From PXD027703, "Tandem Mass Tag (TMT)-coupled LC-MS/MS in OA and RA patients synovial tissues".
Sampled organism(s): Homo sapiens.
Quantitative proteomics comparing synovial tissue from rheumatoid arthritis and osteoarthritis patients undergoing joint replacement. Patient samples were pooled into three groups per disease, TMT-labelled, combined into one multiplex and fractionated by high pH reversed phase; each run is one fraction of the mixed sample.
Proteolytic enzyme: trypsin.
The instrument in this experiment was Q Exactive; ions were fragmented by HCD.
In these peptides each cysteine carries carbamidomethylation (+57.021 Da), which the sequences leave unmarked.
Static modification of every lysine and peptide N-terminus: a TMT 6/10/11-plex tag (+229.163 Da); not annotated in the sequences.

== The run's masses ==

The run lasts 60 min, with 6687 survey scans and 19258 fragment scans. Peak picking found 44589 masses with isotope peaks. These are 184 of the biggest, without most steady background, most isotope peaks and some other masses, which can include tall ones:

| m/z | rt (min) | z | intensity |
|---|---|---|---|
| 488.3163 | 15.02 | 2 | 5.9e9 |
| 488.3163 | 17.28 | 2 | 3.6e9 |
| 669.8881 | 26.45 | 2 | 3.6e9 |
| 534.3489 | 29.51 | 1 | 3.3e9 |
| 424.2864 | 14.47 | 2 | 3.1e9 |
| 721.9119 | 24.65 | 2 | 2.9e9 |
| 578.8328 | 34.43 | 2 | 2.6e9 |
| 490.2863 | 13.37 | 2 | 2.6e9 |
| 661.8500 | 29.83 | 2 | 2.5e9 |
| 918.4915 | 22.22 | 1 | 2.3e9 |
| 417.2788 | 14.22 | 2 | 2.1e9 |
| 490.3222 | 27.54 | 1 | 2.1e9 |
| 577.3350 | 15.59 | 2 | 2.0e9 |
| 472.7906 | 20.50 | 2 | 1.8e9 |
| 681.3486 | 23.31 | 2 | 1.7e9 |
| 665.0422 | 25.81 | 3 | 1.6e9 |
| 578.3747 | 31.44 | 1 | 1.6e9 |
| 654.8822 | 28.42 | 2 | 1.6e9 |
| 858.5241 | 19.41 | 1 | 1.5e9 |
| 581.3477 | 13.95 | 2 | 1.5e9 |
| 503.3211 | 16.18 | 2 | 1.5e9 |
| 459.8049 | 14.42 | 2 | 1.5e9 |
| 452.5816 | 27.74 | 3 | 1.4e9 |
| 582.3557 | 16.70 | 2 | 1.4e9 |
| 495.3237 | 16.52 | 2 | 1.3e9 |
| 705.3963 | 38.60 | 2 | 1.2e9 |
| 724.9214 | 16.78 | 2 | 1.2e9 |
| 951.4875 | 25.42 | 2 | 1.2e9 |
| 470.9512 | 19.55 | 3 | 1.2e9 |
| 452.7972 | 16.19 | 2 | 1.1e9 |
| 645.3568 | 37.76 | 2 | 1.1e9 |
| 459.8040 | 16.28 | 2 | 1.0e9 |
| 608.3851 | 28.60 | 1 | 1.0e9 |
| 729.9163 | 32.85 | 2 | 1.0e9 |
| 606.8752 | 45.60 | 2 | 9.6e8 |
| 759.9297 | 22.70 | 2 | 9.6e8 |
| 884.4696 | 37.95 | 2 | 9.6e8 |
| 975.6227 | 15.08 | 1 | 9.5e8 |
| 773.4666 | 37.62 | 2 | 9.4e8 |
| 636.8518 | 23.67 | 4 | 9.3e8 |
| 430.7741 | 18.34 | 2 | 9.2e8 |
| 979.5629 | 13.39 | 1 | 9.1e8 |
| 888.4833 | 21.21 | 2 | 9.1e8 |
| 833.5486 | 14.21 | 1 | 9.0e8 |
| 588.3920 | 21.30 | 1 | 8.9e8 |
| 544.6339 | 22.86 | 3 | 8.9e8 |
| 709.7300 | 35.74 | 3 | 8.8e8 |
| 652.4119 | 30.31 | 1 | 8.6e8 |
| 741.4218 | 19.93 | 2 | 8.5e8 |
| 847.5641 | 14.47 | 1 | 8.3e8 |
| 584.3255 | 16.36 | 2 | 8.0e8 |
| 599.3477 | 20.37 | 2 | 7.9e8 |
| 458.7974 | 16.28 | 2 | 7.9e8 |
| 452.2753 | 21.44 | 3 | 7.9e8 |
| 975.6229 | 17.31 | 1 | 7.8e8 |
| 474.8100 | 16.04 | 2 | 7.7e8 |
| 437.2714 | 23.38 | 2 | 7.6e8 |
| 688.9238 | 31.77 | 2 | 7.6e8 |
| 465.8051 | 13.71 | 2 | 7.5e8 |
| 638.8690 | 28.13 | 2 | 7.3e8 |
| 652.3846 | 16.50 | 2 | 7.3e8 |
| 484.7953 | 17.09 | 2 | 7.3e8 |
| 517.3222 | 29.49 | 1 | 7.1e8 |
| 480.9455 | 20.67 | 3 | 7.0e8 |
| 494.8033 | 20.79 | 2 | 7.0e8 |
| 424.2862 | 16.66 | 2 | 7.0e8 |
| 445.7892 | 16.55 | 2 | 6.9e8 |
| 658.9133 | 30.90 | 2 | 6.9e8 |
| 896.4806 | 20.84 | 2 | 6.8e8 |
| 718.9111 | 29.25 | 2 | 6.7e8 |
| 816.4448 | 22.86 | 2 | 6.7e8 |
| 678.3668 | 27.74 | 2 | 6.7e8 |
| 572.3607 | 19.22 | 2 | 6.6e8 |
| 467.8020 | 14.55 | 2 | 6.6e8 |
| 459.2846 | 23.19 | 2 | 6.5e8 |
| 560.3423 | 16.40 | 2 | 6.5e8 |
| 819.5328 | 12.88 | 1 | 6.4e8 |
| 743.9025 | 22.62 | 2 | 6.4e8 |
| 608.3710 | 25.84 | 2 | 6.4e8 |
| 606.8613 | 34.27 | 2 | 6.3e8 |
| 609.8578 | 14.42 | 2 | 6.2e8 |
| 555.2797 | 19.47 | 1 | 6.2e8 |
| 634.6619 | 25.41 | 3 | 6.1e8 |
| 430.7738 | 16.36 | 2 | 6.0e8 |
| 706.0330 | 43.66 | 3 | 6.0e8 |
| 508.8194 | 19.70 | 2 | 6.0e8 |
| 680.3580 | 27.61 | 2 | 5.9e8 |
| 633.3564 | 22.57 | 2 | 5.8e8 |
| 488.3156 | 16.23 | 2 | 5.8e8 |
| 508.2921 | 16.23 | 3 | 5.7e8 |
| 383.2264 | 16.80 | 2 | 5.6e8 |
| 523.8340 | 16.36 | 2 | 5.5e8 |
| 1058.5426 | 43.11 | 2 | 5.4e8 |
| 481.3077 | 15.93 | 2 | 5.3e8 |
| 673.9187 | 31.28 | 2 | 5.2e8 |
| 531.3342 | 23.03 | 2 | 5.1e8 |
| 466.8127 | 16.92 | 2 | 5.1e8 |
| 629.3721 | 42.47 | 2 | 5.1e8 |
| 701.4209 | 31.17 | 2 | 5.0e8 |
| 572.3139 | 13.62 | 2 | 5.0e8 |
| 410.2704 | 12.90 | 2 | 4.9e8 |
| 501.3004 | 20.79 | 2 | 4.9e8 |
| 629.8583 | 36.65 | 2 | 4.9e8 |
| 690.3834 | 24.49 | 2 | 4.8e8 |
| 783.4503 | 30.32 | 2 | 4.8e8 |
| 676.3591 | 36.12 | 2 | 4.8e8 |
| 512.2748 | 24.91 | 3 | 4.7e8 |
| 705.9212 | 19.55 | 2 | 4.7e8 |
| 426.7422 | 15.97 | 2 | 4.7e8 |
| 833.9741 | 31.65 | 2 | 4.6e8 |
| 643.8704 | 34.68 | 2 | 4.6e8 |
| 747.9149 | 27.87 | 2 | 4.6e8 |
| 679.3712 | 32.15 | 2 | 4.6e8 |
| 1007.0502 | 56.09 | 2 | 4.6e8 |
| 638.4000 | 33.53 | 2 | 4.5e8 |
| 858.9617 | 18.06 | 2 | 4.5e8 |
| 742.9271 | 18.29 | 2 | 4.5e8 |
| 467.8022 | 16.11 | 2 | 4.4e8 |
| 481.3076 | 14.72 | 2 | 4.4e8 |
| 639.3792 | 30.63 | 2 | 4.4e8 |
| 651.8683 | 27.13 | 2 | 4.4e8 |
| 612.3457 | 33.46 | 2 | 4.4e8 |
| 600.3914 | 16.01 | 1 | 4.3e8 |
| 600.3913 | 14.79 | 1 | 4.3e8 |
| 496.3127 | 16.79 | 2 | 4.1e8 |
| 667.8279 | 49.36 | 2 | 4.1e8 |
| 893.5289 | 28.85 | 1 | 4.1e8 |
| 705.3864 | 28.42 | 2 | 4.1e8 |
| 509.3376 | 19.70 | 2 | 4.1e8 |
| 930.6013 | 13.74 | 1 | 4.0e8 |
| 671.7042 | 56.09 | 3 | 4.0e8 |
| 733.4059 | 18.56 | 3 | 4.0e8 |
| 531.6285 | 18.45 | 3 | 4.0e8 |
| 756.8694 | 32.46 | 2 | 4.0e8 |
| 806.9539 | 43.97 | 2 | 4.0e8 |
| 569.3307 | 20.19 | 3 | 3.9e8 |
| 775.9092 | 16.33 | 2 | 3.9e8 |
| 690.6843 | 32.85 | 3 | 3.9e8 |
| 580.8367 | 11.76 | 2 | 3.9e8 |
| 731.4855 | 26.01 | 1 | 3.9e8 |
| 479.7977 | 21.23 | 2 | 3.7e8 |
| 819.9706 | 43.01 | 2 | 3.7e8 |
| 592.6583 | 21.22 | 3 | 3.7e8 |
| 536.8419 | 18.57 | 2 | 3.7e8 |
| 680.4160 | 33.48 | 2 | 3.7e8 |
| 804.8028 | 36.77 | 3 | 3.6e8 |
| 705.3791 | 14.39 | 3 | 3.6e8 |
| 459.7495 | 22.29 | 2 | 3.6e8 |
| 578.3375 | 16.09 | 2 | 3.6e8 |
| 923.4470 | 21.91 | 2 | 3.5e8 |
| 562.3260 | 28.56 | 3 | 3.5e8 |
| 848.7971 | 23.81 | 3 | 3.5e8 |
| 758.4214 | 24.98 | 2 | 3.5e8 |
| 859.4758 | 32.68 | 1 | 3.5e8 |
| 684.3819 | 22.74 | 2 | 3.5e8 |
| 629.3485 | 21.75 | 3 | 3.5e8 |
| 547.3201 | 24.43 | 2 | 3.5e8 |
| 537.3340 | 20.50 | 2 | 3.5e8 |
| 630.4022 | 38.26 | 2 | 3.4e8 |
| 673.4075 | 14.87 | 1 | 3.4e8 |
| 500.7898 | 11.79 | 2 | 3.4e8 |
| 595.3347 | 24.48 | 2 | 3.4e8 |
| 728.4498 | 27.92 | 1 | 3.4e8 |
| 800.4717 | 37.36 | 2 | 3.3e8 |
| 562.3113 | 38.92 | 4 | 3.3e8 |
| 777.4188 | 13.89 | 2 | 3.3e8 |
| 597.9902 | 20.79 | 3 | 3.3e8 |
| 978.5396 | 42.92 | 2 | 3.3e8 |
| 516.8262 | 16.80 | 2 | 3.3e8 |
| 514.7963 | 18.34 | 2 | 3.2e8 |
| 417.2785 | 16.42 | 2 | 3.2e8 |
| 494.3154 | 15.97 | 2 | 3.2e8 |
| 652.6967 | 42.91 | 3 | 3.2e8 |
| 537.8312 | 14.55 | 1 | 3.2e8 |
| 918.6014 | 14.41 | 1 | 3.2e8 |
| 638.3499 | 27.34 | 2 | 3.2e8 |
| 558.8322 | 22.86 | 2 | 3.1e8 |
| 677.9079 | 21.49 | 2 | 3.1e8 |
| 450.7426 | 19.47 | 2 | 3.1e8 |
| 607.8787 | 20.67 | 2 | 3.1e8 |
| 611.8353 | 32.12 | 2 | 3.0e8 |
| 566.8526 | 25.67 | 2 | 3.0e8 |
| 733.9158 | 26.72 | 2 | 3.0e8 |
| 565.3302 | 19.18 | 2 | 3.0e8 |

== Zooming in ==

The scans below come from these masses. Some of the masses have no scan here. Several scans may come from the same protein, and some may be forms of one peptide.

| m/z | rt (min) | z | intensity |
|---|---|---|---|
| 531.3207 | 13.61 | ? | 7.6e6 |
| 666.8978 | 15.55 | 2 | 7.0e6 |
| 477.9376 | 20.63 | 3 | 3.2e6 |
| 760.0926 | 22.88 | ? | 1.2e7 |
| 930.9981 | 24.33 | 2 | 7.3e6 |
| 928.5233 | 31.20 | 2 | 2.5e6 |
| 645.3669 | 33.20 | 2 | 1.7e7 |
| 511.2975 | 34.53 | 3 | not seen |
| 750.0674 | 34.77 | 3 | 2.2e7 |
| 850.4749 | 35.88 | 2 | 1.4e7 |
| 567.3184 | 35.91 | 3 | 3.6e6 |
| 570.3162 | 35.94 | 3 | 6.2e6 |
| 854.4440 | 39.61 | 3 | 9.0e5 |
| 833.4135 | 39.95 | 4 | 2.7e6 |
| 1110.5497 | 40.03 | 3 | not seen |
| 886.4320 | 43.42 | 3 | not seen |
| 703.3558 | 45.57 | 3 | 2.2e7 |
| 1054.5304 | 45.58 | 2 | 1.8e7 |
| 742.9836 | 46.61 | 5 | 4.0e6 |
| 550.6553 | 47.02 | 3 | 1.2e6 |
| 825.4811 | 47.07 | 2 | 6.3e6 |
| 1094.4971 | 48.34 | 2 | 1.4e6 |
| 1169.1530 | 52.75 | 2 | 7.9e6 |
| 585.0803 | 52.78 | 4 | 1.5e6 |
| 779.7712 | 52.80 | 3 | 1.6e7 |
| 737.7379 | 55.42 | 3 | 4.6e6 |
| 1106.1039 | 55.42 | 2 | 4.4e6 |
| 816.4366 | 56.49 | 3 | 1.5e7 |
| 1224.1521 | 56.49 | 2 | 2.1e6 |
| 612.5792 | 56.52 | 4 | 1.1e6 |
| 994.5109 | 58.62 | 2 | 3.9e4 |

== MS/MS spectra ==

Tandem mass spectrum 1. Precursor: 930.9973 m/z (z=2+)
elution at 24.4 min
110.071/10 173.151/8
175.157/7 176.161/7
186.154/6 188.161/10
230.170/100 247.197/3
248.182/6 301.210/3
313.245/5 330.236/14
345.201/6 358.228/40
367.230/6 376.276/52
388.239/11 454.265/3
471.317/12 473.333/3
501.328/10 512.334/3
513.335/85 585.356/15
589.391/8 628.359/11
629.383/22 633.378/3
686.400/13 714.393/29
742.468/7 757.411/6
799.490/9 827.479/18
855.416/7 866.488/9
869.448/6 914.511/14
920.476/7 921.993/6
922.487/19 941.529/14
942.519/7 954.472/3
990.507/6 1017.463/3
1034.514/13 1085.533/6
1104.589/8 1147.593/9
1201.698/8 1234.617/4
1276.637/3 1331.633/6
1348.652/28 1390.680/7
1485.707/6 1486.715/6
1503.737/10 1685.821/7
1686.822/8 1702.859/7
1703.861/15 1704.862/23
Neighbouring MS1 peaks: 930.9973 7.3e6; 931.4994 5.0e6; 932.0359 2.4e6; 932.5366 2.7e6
Peak assignments: imm. H 110.071, intact tag 230.170, a1 330.236, b1 358.228, y1 376.276, b2 471.317, y2 513.335, b3 585.356, y3 628.359, a4 686.400, b4 714.393, y4 757.411, a5 799.490, b5 827.479, y5 920.476, precursor-H2O(2+) 921.993, precursor-NH3(2+) 922.487, b6 941.529, y6 1034.514, b7 1104.589, y7 1147.593, y8 1276.637, b9-NH3 1331.633, b9 1348.652, y9 1390.680, b10 1485.707, y10-NH3 1486.715, y10 1503.737
Putative IDs:
1. QLNEINYEDHK	firm, 99%
From: Complement factor B (CFB, P00751)

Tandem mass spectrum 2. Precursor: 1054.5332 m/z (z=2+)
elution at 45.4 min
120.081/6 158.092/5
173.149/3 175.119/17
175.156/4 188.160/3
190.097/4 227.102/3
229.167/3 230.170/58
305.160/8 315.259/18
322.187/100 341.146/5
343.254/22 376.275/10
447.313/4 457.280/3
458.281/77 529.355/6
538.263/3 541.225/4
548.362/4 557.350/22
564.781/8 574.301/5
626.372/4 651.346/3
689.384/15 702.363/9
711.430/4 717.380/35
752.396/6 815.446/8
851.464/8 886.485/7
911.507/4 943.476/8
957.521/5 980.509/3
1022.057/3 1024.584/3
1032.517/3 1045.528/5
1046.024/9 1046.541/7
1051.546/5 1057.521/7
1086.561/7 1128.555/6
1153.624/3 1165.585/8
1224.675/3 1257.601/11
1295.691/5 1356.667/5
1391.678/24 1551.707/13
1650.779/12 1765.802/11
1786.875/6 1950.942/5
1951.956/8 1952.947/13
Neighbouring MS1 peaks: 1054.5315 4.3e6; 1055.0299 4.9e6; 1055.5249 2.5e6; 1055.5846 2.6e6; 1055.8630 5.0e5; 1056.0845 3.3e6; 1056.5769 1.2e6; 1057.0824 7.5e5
Peak assignments: imm. F 120.081, y1-NH3 158.092, y1 175.119, int(PE) 227.102, intact tag 230.170, y2-NH3 305.160, a1 315.259, y2 322.187, int(PEN) 341.146, b1 343.254, b2 458.281, a3 529.355, y4 538.263, int(PENAE) 541.225, b3 557.350, y5 651.346, a4 689.384, b4 717.380, y6 752.396, y7 851.464, b6 943.476, y8 980.509, precursor-H2O(2+) 1045.528, precursor-NH3(2+) 1046.024, y9 1051.546, b7 1057.521, b8 1128.555, y10 1165.585, b9 1257.601, b10 1356.667, y12 1391.678, y13 1551.707, y14 1650.779, y15 1765.802, b14 1786.875
Putative IDs:
1. IDVCPENAEVTLTDFR	firm, 99%
From: Thrombospondin-4 (THBS4, P35443) (or a close relative)

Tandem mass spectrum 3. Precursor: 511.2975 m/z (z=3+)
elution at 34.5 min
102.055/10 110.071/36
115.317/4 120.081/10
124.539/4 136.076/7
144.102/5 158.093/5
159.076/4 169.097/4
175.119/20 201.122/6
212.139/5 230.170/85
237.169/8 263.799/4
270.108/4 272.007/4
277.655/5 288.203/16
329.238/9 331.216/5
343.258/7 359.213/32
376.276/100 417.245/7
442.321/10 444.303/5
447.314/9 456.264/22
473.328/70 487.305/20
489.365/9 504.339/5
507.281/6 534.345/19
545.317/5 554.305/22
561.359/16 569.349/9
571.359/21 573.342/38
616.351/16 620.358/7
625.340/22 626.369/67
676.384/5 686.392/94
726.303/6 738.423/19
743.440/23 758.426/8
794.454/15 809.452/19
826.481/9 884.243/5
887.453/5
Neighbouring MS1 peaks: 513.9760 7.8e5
Peak assignments: imm. E 102.055, imm. H 110.071, y1-NH3 158.093, y1 175.119, intact tag 230.170, y4(2+) 277.655, y2 288.203, a1 331.216, b1 359.213, y3 417.245, b2 456.264, y4 554.305, b3 569.349, y5 625.340, b4 626.369, y6 738.423, b6 794.454, y7 809.452
Putative IDs:
1. EPLGPALAHELR	firm, 99%
From: Methanethiol oxidase (SELENBP1, Q13228)

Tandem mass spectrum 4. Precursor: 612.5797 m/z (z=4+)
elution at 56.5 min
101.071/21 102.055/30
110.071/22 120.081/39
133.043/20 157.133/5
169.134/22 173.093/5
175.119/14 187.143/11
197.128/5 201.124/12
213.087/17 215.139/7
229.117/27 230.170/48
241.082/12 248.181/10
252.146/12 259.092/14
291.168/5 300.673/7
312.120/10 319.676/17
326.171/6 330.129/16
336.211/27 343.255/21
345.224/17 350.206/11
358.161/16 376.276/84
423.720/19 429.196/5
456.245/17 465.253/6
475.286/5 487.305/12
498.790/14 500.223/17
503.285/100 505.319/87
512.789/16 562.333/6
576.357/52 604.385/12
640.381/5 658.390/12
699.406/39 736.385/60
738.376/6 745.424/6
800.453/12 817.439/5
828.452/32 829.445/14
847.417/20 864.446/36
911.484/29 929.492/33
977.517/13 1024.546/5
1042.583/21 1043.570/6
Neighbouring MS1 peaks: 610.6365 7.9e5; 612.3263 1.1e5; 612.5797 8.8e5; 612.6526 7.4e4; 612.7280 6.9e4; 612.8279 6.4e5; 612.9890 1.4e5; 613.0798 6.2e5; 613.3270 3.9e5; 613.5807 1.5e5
Peak assignments: imm. Q 101.071, imm. E 102.055, imm. C(cam) 133.043, int(PV-CO) 169.134, int(TL-CO) 187.143, int(PV) 197.128, int(VE-CO) 201.124, int(TL) 215.139, int(VE) 229.117, intact tag 230.170, int(EE-H2O) 241.082, int(EE) 259.092, int(EEA-H2O) 312.120, int(PVE) 326.171, int(EEA) 330.129, b1 343.255, int(VEE) 358.161, y1 376.276, y5-H2O(2+) 423.720, int(VEEA) 429.196, a2 475.286, y2-H2O 487.305, b2 503.285, y2 505.319, y3 576.357, b4 699.406, y4 736.385, a5 800.453, b5 828.452, y5-NH3 847.417, y5 864.446, b6-H2O 911.484, b6 929.492, b7 1042.583
Putative IDs:
1. ICPVETLVEEAIQCAEK	firm, 99%
From: Enoyl-CoA hydratase, mitochondrial (ECHS1, P30084)

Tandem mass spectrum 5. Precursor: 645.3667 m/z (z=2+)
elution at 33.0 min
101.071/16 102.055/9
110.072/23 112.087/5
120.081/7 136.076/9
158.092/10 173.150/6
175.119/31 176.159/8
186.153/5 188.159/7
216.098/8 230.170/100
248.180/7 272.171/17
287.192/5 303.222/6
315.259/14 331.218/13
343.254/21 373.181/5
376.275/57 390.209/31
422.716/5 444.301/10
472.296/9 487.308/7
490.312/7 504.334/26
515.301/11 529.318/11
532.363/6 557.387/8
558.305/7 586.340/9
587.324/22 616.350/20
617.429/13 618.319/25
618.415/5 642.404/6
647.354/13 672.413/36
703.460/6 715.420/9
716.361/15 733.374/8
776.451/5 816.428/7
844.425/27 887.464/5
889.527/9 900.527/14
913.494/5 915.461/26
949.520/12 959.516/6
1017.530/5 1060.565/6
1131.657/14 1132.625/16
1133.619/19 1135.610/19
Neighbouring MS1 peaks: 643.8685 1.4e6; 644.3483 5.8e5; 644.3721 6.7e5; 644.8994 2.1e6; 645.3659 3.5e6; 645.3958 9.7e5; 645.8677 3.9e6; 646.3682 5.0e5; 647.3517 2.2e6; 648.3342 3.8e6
Peak assignments: imm. R-NH3 112.087, y1-NH3 158.092, y1 175.119, intact tag 230.170, a1 303.222, b1 331.218, y3-NH3 373.181, y3 390.209, b2 444.301, b3 557.387, y5 618.319, b4 672.413, b6 900.527, y8 959.516
Putative IDs:
1. TLLDIDNTR	firm, 99%
From: Keratin, type I cytoskeletal 9 (KRT9, P35527) (or a close relative), a common contaminant

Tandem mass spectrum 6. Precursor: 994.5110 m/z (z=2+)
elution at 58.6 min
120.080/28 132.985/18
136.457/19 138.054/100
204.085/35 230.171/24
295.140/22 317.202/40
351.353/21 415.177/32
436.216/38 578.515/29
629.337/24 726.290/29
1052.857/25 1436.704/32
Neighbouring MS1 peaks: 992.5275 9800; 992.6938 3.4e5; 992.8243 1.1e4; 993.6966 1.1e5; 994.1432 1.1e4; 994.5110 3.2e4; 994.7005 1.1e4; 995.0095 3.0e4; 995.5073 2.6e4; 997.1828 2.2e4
Peak assignments: none
Putative IDs: none found

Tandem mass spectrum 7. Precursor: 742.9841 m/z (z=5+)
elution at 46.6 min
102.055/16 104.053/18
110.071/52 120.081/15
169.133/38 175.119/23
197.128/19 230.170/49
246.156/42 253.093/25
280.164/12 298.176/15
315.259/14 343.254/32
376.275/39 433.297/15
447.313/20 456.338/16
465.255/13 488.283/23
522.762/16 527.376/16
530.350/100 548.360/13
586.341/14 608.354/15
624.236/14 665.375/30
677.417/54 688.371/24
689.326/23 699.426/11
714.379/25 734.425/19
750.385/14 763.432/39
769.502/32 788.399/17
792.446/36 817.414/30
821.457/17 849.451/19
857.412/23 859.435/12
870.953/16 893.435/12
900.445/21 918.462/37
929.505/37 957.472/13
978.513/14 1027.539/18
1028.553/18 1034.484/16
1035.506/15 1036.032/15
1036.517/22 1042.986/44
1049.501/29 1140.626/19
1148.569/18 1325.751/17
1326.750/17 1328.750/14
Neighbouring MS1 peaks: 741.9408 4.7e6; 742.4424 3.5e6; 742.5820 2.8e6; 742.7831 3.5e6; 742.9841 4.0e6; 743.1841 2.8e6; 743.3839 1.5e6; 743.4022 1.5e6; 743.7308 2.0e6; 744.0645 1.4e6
Peak assignments: imm. E 102.055, imm. M 104.053, imm. H 110.071, imm. F 120.081, int(VP-CO) 169.133, int(VP) 197.128, intact tag 230.170, int(HD) 253.093, int(PVT-H2O) 280.164, int(PVT) 298.176, a1 315.259, b1 343.254, y1 376.275, y2 433.297, y6(2+) 465.255, y3 530.350, y10(2+) 665.375, y4 677.417, b4 688.371, y12(2+) 763.432, y5 792.446, b5 817.414, b13(2+) 857.412, b6-H2O 900.445, b6 918.462, y6 929.505, b17(2+) 1042.986, b7 1049.501, b8 1148.569
Putative IDs:
1. LESEETMVLEAHDAQGDVPVTVTVHDFPGK selected as M+2	firm, 99%
From: Complement C3 (C3, P01024)

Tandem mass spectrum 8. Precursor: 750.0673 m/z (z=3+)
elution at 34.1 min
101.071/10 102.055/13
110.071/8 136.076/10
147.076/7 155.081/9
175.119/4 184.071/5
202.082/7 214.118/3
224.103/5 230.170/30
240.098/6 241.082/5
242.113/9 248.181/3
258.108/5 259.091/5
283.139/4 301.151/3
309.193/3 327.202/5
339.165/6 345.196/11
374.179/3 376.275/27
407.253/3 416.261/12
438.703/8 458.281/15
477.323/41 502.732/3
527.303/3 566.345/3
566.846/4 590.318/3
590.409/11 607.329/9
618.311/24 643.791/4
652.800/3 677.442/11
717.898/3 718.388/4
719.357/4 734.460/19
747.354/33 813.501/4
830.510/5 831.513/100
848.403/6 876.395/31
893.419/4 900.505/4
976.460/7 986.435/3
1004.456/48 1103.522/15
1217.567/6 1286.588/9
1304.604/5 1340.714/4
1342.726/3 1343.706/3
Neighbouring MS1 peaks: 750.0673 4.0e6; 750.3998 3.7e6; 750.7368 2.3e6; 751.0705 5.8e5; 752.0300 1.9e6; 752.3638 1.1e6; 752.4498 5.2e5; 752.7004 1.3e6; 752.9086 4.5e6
Peak assignments: imm. Q 101.071, imm. E 102.055, int(PG) 155.081, int(NS-H2O) 184.071, int(NS) 202.082, int(VN) 214.118, int(PGS-H2O) 224.103, intact tag 230.170, int(EQ-H2O) 240.098, int(EE-H2O) 241.082, int(PGS) 242.113, int(EQ) 258.108, int(EE) 259.091, int(VNS-H2O) 283.139, int(VNS) 301.151, b1 345.196, y1 376.275, y6-H2O(2+) 407.253, y6(2+) 416.261, b2 458.281, y2 477.323, a3 590.318, y3 590.409, b3 618.311, y4 677.442, a4 719.357, y5 734.460, b4 747.354, y6-H2O 813.501, y6 831.513, a5 848.403, b5 876.395, a6 976.460, b6 1004.456, b7 1103.522, b8 1217.567, b9-H2O 1286.588, b9 1304.604
Putative IDs:
1. DICEEQVNSLPGSITK	firm, 99%
From: Complement C3 (C3, P01024)

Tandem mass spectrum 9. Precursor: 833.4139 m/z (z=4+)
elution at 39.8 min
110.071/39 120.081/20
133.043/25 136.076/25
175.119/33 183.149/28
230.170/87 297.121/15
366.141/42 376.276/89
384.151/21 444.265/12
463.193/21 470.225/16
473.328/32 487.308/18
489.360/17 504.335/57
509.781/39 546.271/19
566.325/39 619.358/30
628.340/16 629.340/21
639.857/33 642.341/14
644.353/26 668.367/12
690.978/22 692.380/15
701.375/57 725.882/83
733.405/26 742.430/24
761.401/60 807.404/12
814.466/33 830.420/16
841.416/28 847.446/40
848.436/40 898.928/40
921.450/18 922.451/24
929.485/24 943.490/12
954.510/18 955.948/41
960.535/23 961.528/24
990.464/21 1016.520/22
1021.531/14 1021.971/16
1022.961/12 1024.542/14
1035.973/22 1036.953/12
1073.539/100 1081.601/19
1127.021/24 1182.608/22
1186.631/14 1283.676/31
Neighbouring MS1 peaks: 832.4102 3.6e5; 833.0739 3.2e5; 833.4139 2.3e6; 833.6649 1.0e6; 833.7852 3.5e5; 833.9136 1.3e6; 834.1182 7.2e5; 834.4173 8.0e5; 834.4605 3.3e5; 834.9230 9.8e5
Peak assignments: imm. F 120.081, imm. C(cam) 133.043, intact tag 230.170, y1 376.276, y2-NH3 487.308, y2 504.335, b5(2+) 509.781, b3 546.271, b6(2+) 566.325, y3 619.358, b7(2+) 639.857, b8(2+) 668.367, y10-H2O(2+) 701.375, b9(2+) 725.882, y4 733.405, b10(2+) 761.401, y5-NH3 830.420, b11(2+) 841.416, y5 847.446, b12(2+) 898.928, b13(2+) 955.948, y6 960.535, b14(2+) 1035.973, b16-H2O(2+) 1127.021
Putative IDs:
1. NSDKDIFGDACDNCLSVLNNDQK selected as M+1	firm, 99%
From: Thrombospondin-4 (THBS4, P35443)

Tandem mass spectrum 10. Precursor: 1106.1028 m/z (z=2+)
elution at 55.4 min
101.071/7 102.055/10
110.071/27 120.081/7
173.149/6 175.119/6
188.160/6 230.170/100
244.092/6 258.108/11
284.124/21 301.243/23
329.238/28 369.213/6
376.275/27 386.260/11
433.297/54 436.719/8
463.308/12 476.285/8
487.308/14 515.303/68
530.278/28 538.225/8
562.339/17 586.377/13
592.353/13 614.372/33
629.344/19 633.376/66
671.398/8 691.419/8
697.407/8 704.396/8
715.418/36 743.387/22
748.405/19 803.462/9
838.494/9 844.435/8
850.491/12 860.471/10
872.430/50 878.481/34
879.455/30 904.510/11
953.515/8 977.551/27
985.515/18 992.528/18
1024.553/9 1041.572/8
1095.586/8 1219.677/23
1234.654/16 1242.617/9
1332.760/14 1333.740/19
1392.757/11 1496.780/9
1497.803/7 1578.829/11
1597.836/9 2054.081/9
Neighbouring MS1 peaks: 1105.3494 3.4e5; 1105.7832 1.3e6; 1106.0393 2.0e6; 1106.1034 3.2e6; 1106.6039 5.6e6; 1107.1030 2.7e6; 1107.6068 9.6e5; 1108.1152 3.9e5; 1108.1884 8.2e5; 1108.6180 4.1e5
Peak assignments: imm. E 102.055, intact tag 230.170, int(AEG) 258.108, a1 301.243, b1 329.238, y1 376.275, b2 386.260, y2 433.297, a3 487.308, b3 515.303, y3 562.339, a4 586.377, b4 614.372, y4 633.376, b5-H2O 697.407, b5 715.418, y5 748.405, a6 850.491, b6-H2O 860.471, b6 878.481, b7 977.551, y7 992.528, b9 1219.677, y9 1234.654, b10 1332.760, y11 1496.780, b12 1578.829, y12 1597.836
Putative IDs:
1. VGEVTYVELLMDAEGK	firm, 99%
From: Heterogeneous nuclear ribonucleoprotein M (HNRNPM, P52272)

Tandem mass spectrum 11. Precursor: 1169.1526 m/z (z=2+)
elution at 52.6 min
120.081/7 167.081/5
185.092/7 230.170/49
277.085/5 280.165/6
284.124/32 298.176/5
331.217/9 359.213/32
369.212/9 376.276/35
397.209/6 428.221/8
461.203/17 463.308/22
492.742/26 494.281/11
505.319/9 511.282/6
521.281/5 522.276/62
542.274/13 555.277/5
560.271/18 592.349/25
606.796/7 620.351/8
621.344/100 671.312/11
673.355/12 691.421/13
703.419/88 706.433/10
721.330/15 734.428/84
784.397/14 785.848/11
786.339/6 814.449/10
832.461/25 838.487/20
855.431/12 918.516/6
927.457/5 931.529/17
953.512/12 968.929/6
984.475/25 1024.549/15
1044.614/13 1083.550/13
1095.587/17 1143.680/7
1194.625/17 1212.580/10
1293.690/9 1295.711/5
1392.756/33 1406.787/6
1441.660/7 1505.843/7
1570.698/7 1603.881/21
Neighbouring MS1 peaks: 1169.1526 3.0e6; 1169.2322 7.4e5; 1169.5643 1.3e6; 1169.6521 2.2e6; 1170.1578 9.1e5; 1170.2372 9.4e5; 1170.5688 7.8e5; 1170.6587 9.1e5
Peak assignments: imm. F 120.081, int(PS-H2O) 167.081, int(PS) 185.092, intact tag 230.170, int(LPS-H2O) 280.165, int(LPS) 298.176, a1 331.217, b1 359.213, y1 376.276, int(PSFE) 461.203, a2 494.281, y2 505.319, b2 522.276, int(PSFEV) 560.271, b3 621.344, int(PSFEVI) 673.355, y4 703.419, a4 706.433, b4 734.428, y5-H2O 814.449, y5 832.461, b6 918.516, y6 931.529, y7 1044.614, y8 1143.680, b8 1194.625, b9 1293.690, b10 1406.787, b11 1505.843, y12 1603.881
Putative IDs:
1. EYVLPSFEVIVEPTEK	firm, 99%
From: Complement C3 (C3, P01024)

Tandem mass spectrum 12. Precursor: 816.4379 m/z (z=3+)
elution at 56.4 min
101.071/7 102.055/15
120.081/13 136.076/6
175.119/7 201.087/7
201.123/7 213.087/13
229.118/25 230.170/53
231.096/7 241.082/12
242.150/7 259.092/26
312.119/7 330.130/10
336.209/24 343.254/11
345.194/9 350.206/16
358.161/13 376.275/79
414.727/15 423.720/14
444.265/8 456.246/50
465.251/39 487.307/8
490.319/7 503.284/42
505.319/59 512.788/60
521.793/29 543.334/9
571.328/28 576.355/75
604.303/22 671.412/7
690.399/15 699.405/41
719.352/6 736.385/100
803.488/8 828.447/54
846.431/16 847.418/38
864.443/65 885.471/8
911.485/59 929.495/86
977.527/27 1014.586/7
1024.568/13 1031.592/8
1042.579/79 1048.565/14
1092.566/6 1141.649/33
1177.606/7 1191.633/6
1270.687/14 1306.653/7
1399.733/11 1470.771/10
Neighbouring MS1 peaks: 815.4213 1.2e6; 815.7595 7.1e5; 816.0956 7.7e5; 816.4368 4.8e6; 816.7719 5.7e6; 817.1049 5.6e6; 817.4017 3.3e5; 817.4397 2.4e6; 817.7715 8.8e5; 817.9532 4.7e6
The same neutral mass as scan 4, at another charge and at about the same time. Recurring here: scan 4's b5, b6, b7, y1, y2, y3, y4 and y5.
Peak assignments: imm. Q 101.071, imm. E 102.055, int(EA) 201.087, int(VE-CO) 201.123, int(ET-H2O) 213.087, int(VE) 229.118, intact tag 230.170, int(ET) 231.096, int(EE-H2O) 241.082, int(IQ) 242.150, int(EE) 259.092, int(EEA-H2O) 312.119, int(EEA) 330.130, b1 343.254, int(VEE) 358.161, y1 376.275, y5-H2O(2+) 423.720, y2-H2O 487.307, b2 503.284, y2 505.319, y3 576.355, a4 671.412, b4 699.405, y4-NH3 719.352, y4 736.385, b5 828.447, y5-H2O 846.431, y5-NH3 847.418, y5 864.443, b6-H2O 911.485, b6 929.495, y6 977.527, a7 1014.586, b7-H2O 1024.568, b7 1042.579, y7 1048.565, b8 1141.649, y8 1177.606, b9 1270.687, y9 1306.653, b10 1399.733, b11 1470.771
Putative IDs:
1. ICPVETLVEEAIQCAEK	firm, 99%
From: Enoyl-CoA hydratase, mitochondrial (ECHS1, P30084)

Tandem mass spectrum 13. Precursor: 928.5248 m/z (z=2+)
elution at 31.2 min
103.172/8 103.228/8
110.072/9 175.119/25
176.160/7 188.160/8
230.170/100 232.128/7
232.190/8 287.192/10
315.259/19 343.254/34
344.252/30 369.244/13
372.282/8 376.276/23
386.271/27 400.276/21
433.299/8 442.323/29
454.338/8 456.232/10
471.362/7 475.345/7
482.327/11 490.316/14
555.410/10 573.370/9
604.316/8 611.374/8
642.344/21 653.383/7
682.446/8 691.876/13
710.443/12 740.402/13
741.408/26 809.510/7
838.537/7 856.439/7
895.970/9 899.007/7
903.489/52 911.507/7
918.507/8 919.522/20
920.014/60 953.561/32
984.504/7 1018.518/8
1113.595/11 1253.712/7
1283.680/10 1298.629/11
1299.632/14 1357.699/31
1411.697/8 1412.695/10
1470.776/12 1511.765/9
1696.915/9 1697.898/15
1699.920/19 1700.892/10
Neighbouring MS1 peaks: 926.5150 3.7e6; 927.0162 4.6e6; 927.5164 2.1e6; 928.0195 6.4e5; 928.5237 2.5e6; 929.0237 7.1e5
Peak assignments: y1 175.119, intact tag 230.170, b1 386.271, a2 471.362, b2-NH3 482.327, y5 573.370, b10(2+) 642.344, b11(2+) 691.876, b12(2+) 741.408, b5 838.537, y9 903.489, precursor-H2O(2+) 919.522, precursor-NH3(2+) 920.014, b6 953.561, y10 1018.518, b10 1283.680, y13 1357.699, y14 1470.776
Putative IDs:
1. RIPIEDGSGEVVLSR	firm, 99%
From: Complement C3 (C3, P01024)

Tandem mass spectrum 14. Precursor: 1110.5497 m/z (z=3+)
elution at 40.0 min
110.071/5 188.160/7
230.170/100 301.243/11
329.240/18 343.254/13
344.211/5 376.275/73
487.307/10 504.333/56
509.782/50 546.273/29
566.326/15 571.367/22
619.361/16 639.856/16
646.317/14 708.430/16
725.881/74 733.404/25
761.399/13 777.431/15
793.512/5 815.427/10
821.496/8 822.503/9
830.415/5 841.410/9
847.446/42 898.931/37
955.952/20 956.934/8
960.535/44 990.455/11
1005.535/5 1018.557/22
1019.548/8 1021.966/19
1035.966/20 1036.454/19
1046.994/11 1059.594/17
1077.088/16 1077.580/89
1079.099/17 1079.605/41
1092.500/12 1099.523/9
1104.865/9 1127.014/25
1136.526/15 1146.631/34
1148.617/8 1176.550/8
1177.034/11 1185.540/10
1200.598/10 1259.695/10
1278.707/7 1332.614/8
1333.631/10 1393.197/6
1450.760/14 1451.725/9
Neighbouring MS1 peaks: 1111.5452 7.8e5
Peak assignments: intact tag 230.170, b1 344.211, y1 376.275, y2-NH3 487.307, y2 504.333, b5(2+) 509.782, b3 546.273, b6(2+) 566.326, y3 619.361, b7(2+) 639.856, b9(2+) 725.881, y4 733.404, b10(2+) 761.399, y5-NH3 830.415, b11(2+) 841.410, y5 847.446, b12(2+) 898.931, b13(2+) 955.952, y6 960.535, b5 1018.557, b14(2+) 1035.966, y7 1059.594, b15(2+) 1092.500, precursor-NH3(3+) 1104.865, b16-H2O(2+) 1127.014, y8 1146.631, b17-H2O(2+) 1176.550, b17-NH3(2+) 1177.034, b7 1278.707, b9 1450.760
Putative IDs:
1. NSDKDIFGDACDNCLSVLNNDQK	firm, 99%
From: Thrombospondin-4 (THBS4, P35443)

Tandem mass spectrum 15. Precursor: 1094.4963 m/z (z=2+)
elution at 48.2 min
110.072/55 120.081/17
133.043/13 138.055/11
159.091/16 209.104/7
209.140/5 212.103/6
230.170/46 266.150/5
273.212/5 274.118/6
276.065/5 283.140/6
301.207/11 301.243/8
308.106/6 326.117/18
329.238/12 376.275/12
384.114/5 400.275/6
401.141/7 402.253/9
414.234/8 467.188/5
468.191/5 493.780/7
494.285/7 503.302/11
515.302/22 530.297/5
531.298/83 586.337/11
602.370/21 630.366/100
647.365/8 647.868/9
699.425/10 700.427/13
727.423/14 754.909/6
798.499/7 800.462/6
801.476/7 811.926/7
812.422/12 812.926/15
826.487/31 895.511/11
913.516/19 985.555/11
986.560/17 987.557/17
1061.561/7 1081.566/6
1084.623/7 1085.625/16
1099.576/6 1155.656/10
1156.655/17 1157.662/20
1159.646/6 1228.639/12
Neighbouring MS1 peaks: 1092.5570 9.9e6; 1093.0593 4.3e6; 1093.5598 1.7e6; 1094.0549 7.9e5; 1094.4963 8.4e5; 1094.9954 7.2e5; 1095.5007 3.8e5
Peak assignments: imm. F 120.081, imm. C(cam) 133.043, imm. W 159.091, intact tag 230.170, a1 273.212, b1 301.207, y2-H2O 308.106, y2 326.117, int(NNGD) 401.141, b2 402.253, a3 503.302, b3 531.298, a4 602.370, b4 630.366, a5 699.425, b5 727.423, b6 826.487, b7-H2O 895.511, b7 913.516, b9 1228.639
Putative IDs:
1. ATEVPVSWESFNNGDCF	firm, 99%
From: Gelsolin (GSN, P06396)

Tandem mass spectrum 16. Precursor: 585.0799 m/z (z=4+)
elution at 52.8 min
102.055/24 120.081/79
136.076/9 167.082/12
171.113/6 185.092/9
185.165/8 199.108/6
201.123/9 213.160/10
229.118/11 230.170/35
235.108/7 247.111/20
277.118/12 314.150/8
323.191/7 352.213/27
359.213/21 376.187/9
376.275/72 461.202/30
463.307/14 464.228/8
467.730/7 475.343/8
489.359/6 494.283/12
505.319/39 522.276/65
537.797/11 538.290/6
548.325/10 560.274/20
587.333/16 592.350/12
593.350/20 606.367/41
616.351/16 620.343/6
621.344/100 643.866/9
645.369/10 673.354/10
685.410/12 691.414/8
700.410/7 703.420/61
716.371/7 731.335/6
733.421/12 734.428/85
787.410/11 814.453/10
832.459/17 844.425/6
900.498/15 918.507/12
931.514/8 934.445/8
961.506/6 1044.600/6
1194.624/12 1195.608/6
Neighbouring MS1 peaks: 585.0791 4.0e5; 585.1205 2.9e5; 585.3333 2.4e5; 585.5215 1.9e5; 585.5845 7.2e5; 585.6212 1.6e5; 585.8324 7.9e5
The same neutral mass as scan 11, at another charge and at about the same time. Recurring here: scan 11's b3, b4, b6, b8, y1, y2, y4 and y5.
Peak assignments: imm. E 102.055, imm. F 120.081, imm. Y 136.076, int(PS-H2O) 167.082, int(PT-CO) 171.113, int(PS) 185.092, int(VL-CO) 185.165, int(PT) 199.108, int(EV-CO) 201.123, int(VL) 213.160, int(EV) 229.118, intact tag 230.170, int(SF) 235.108, int(FE) 277.118, y4(2+) 352.213, b1 359.213, int(FEV) 376.187, y1 376.275, int(PSFE) 461.202, a2 494.283, y2 505.319, b2 522.276, int(PSFEV) 560.274, a3 593.350, y3 606.367, b3 621.344, int(PSFEVI) 673.354, y4-H2O 685.410, y4 703.420, b4 734.428, y5-H2O 814.453, y5 832.459, b6-H2O 900.498, b6 918.507, b8 1194.624
Putative IDs:
1. EYVLPSFEVIVEPTEK	firm, 99%
From: Complement C3 (C3, P01024)

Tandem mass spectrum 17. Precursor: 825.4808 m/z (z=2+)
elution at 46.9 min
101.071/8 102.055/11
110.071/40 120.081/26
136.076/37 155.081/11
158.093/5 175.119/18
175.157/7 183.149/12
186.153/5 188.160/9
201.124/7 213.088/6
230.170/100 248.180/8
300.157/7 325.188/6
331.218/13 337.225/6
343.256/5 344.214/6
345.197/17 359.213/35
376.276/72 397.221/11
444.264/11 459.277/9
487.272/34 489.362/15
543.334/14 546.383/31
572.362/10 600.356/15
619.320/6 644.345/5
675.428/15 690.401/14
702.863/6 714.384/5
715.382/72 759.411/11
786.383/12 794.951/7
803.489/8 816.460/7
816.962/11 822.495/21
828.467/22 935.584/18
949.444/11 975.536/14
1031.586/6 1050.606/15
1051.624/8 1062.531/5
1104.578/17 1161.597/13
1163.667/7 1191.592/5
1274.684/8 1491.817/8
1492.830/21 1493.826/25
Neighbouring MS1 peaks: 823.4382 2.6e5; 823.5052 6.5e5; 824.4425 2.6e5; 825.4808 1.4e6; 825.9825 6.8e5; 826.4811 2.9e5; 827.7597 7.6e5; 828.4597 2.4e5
Peak assignments: imm. Q 101.071, imm. E 102.055, imm. F 120.081, intact tag 230.170, int(EGI) 300.157, a1 331.218, b1 359.213, y1 376.276, a2 459.277, b2 487.272, y2 489.362, y3 546.383, a3 572.362, b3 600.356, y4 675.428, b4 715.382, precursor-NH3(2+) 816.962, y5 822.495, b5 828.467, y6 935.584, b6 975.536, y7 1050.606, b7 1104.578, b8 1161.597, b9 1274.684
Putative IDs:
1. EQIDIFEGIK	firm, 99%
From: Succinate--CoA ligase [GDP-forming] subunit beta, mitochondrial (SUCLG2, Q96I99)

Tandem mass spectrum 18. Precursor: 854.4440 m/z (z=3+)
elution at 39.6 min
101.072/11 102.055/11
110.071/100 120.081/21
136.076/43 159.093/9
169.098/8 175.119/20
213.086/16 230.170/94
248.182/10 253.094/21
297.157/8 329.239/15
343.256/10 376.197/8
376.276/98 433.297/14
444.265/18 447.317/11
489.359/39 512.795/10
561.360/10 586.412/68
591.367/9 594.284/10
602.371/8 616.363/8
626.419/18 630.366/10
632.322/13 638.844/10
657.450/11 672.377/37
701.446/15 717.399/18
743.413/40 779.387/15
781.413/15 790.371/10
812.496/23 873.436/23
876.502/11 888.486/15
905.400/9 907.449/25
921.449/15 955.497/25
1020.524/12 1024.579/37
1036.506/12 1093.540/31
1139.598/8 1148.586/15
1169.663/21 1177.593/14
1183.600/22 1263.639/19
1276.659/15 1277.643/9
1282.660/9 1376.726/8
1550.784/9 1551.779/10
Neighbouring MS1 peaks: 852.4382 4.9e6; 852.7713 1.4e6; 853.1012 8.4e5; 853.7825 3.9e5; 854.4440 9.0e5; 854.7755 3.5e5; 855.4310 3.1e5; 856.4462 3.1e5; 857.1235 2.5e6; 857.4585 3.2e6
Peak assignments: imm. Q 101.072, imm. E 102.055, imm. H 110.071, imm. F 120.081, imm. W 159.093, intact tag 230.170, y1 376.276, y2 433.297, y3 561.360, b3 632.322, y10(2+) 638.844, b4 779.387, y6 876.502, b5 907.449, b6 1020.524, b17(2+) 1093.540, b7 1148.586, y9 1177.593, y10 1276.659
Putative IDs:
1. DTWFQLQHVDADSEVQGK	good, 90%
From: Ras GTPase-activating protein 3 (RASA3, Q14644)

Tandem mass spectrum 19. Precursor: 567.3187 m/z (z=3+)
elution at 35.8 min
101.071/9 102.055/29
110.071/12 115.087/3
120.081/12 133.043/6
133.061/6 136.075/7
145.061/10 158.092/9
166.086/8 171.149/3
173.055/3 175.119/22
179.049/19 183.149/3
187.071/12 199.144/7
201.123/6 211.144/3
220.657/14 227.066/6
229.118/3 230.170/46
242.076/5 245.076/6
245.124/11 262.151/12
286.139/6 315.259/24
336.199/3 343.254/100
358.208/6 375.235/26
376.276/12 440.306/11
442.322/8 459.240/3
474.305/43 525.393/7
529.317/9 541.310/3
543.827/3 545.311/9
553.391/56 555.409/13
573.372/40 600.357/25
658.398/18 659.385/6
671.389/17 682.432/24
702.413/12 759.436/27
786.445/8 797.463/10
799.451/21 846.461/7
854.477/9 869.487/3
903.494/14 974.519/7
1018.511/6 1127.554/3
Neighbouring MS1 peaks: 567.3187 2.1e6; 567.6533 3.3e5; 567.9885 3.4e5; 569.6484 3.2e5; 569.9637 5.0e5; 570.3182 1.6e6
Relative to scan 13, the neutral mass is about 156.10 Da lighter. The peaks in common include scan 13's y1, y5, y9 and y10. Moved by the same mass: scan 13's b5 to 682.432 (b4 here), b6 to 797.463 (b5 here).
Peak assignments: imm. E 102.055, int(GS) 145.061, y1-NH3 158.092, int(VV-CO) 171.149, int(DG) 173.055, y1 175.119, int(PI-CO) 183.149, int(GE) 187.071, int(VV) 199.144, int(LS) 201.123, int(PI) 211.144, int(ED-H2O) 227.066, int(EV) 229.118, intact tag 230.170, int(ED) 245.076, y2-NH3 245.124, y2 262.151, int(GEV) 286.139, a1 315.259, b1 343.254, y3-NH3 358.208, y3 375.235, b2 440.306, y4 474.305, a3 525.393, b3 553.391, y5 573.372, b4 682.432, y6 702.413, y7 759.436, b5 797.463, y8 846.461, b6 854.477, y9 903.494, y10 1018.511
Putative IDs:
1. IPIEDGSGEVVLSR	firm, 99%
From: Complement C3 (C3, P01024)

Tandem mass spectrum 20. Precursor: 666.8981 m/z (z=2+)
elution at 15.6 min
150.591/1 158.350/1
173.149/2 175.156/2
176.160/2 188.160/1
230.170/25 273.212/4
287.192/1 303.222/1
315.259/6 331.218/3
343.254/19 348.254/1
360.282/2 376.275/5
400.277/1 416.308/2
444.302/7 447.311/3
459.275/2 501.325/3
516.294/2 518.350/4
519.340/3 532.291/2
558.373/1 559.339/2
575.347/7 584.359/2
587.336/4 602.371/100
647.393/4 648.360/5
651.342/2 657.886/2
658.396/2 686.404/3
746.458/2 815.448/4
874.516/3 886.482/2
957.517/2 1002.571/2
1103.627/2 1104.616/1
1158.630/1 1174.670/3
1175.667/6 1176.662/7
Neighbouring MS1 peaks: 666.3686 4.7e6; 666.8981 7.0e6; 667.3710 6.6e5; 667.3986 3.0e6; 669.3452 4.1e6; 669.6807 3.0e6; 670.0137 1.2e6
Peak assignments: intact tag 230.170, a1 303.222, b1 331.218, y1 376.275, y2 447.311, b2 459.275, y3-NH3 501.325, b3 516.294, y3 518.350, a4 559.339, b4 587.336, y4 647.393, precursor-H2O(2+) 657.886, b5 686.404, y5 746.458, b6 815.448, y7 874.516, b7 886.482, b8 957.517, y8 1002.571
Putative IDs:
1. TQGAVEAAK	firm, 99%
From: Carboxypeptidase Q (CPQ, Q9Y646)

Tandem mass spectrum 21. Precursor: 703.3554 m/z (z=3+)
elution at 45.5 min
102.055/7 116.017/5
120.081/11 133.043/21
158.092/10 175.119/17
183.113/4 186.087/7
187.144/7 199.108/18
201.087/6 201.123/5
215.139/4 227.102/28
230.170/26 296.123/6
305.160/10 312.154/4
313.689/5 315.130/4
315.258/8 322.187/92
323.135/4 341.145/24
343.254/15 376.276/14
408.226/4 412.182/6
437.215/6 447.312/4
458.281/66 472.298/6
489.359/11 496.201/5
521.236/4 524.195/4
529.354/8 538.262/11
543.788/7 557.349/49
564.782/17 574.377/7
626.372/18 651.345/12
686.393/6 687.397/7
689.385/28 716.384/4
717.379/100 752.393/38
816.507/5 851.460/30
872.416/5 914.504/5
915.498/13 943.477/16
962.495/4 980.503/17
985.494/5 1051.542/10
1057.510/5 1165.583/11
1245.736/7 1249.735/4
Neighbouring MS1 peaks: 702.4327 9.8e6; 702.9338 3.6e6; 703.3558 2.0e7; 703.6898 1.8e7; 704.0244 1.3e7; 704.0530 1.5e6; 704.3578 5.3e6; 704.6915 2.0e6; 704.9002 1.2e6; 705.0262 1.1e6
The same neutral mass as scan 2, in a different charge state and at about the same time. Shared peaks include scan 2's y2, y4, y5, y6, y7, y8, y9 and y10.
Peak assignments: imm. E 102.055, imm. F 120.081, imm. C(cam) 133.043, y1-NH3 158.092, y1 175.119, int(VT-H2O) 183.113, int(NA) 186.087, int(TL-CO) 187.144, int(PE-CO) 199.108, int(AE) 201.087, int(VT) 201.123, int(TL) 215.139, int(PE) 227.102, intact tag 230.170, y2-NH3 305.160, int(ENA) 315.130, a1 315.258, y2 322.187, int(PEN-H2O) 323.135, int(PEN) 341.145, b1 343.254, int(PENA) 412.182, y3 437.215, b2 458.281, y4-NH3 521.236, a3 529.354, y4 538.262, b3 557.349, y5 651.345, a4 689.385, b4 717.379, y6 752.393, y7 851.460, b6 943.477, y8-H2O 962.495, y8 980.503, y9 1051.542, b7 1057.510, y10 1165.583
Putative IDs:
1. IDVCPENAEVTLTDFR	firm, 99%
From: Thrombospondin-4 (THBS4, P35443) (or a close relative)

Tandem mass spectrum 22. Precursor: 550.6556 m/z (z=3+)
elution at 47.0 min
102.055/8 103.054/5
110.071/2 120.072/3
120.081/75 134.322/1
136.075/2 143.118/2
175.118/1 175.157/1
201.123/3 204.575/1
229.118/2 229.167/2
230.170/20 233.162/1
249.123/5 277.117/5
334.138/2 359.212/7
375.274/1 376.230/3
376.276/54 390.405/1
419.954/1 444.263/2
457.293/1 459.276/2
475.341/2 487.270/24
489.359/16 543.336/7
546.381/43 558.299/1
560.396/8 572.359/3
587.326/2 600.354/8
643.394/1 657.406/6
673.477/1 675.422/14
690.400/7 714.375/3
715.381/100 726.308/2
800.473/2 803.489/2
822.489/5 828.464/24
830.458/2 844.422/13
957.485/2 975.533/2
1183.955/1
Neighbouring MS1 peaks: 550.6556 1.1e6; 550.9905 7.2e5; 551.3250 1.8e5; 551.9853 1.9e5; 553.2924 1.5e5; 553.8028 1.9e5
Same neutral mass as scan 17, in a different charge state and at about the same time. Shared peaks include scan 17's b4, b5, b6, y1, y2, y3, y4 and y5.
Peak assignments: imm. E 102.055, imm. F 120.081, int(ID-CO) 201.123, int(ID) 229.118, intact tag 230.170, int(FE-CO) 249.123, int(FE) 277.117, int(FEG) 334.138, b1 359.212, y1 376.276, a2 459.276, b2 487.270, y2 489.359, y3 546.381, a3 572.359, b3 600.354, y4-H2O 657.406, y4 675.422, b4 715.381, a5 800.473, y5 822.489, b5 828.464, b6 975.533
Putative IDs:
1. EQIDIFEGIK	firm, 99%
From: Succinate--CoA ligase [GDP-forming] subunit beta, mitochondrial (SUCLG2, Q96I99)

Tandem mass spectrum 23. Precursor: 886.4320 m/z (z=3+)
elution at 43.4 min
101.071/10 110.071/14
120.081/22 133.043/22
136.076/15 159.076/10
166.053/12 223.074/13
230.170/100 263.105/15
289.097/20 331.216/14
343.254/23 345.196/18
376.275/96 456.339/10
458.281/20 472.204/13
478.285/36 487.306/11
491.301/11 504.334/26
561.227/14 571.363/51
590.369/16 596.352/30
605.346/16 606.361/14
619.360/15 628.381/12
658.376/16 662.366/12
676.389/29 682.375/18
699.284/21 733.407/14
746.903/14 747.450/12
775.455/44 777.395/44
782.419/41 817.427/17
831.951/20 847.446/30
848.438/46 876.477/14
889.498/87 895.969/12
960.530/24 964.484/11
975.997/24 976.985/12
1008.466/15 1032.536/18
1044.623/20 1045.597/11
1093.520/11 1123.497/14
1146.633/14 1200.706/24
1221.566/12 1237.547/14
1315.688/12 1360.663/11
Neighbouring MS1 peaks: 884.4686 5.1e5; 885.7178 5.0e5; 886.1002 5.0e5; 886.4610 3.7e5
Peak assignments: imm. Q 101.071, imm. F 120.081, imm. C(cam) 133.043, intact tag 230.170, b1 345.196, y1 376.275, b2 458.281, y2-NH3 487.306, y2 504.334, b3 605.346, y3 619.360, b4 662.366, y4 733.407, b5 777.395, y5 847.446, b6 848.438, y6 960.530, b7 1008.466, b8 1123.497, y8 1146.633, b9 1237.547
Putative IDs:
1. DIFGDACDNCLSVLNNDQK selected as M+1	firm, 99%
From: Thrombospondin-4 (THBS4, P35443)

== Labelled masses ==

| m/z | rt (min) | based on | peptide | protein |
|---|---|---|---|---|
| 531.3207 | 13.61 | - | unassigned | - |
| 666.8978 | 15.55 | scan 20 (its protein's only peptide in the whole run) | TQGAVEAAK | CPQ (rests on one peptide) |
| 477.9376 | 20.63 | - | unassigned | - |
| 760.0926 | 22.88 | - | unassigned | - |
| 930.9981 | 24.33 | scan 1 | QLNEINYEDHK | CFB |
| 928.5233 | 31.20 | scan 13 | RIPIEDGSGEVVLSR | C3 |
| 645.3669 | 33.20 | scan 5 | TLLDIDNTR | KRT9 (or a close relative), a contaminant |
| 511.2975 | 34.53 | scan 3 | EPLGPALAHELR | SELENBP1 |
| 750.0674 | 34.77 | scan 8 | DICEEQVNSLPGSITK | C3 |
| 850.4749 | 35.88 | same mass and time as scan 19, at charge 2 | IPIEDGSGEVVLSR | C3 |
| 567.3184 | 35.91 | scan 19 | IPIEDGSGEVVLSR | C3 |
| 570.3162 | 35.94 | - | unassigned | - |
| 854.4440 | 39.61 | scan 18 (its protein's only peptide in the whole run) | DTWFQLQHVDADSEVQGK | RASA3 (rests on one peptide) |
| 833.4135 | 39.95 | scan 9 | NSDKDIFGDACDNCLSVLNNDQK selected as M+1 | THBS4 |
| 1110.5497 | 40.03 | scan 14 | NSDKDIFGDACDNCLSVLNNDQK | THBS4 |
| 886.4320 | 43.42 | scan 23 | DIFGDACDNCLSVLNNDQK selected as M+1 | THBS4 |
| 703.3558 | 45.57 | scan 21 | IDVCPENAEVTLTDFR | THBS4 (or a close relative) |
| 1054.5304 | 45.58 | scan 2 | IDVCPENAEVTLTDFR | THBS4 (or a close relative) |
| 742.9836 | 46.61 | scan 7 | LESEETMVLEAHDAQGDVPVTVTVHDFPGK selected as M+2 | C3 |
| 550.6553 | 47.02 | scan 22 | EQIDIFEGIK | SUCLG2 |
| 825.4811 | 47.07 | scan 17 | EQIDIFEGIK | SUCLG2 |
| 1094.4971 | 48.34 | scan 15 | ATEVPVSWESFNNGDCF | GSN |
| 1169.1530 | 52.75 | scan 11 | EYVLPSFEVIVEPTEK | C3 |
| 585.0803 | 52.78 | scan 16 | EYVLPSFEVIVEPTEK | C3 |
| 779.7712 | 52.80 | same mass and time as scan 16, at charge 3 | EYVLPSFEVIVEPTEK | C3 |
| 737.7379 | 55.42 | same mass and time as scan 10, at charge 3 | VGEVTYVELLMDAEGK | HNRNPM |
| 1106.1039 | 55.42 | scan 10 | VGEVTYVELLMDAEGK | HNRNPM |
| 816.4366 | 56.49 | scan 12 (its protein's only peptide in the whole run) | ICPVETLVEEAIQCAEK | ECHS1 (rests on one peptide) |
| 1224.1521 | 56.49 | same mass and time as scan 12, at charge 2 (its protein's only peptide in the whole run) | ICPVETLVEEAIQCAEK | ECHS1 (rests on one peptide) |
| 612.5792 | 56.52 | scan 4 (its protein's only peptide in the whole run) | ICPVETLVEEAIQCAEK | ECHS1 (rests on one peptide) |
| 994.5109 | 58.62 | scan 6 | unassigned | - |

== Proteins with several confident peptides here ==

- Scans 2, 9, 14, 21 and 23: 3 peptides of Thrombospondin-4 (THBS4, P35443). These scans cover residues 533-555 and 716-731 of its 961 residues. 1 of the peptides could also come from a close relative.
- Scans 7, 8, 11, 13, 16 and 19: 5 peptides of Complement C3 (C3, P01024). These scans cover residues 36-65, 226-241, 290-304 and 1156-1171 of its 1663 residues.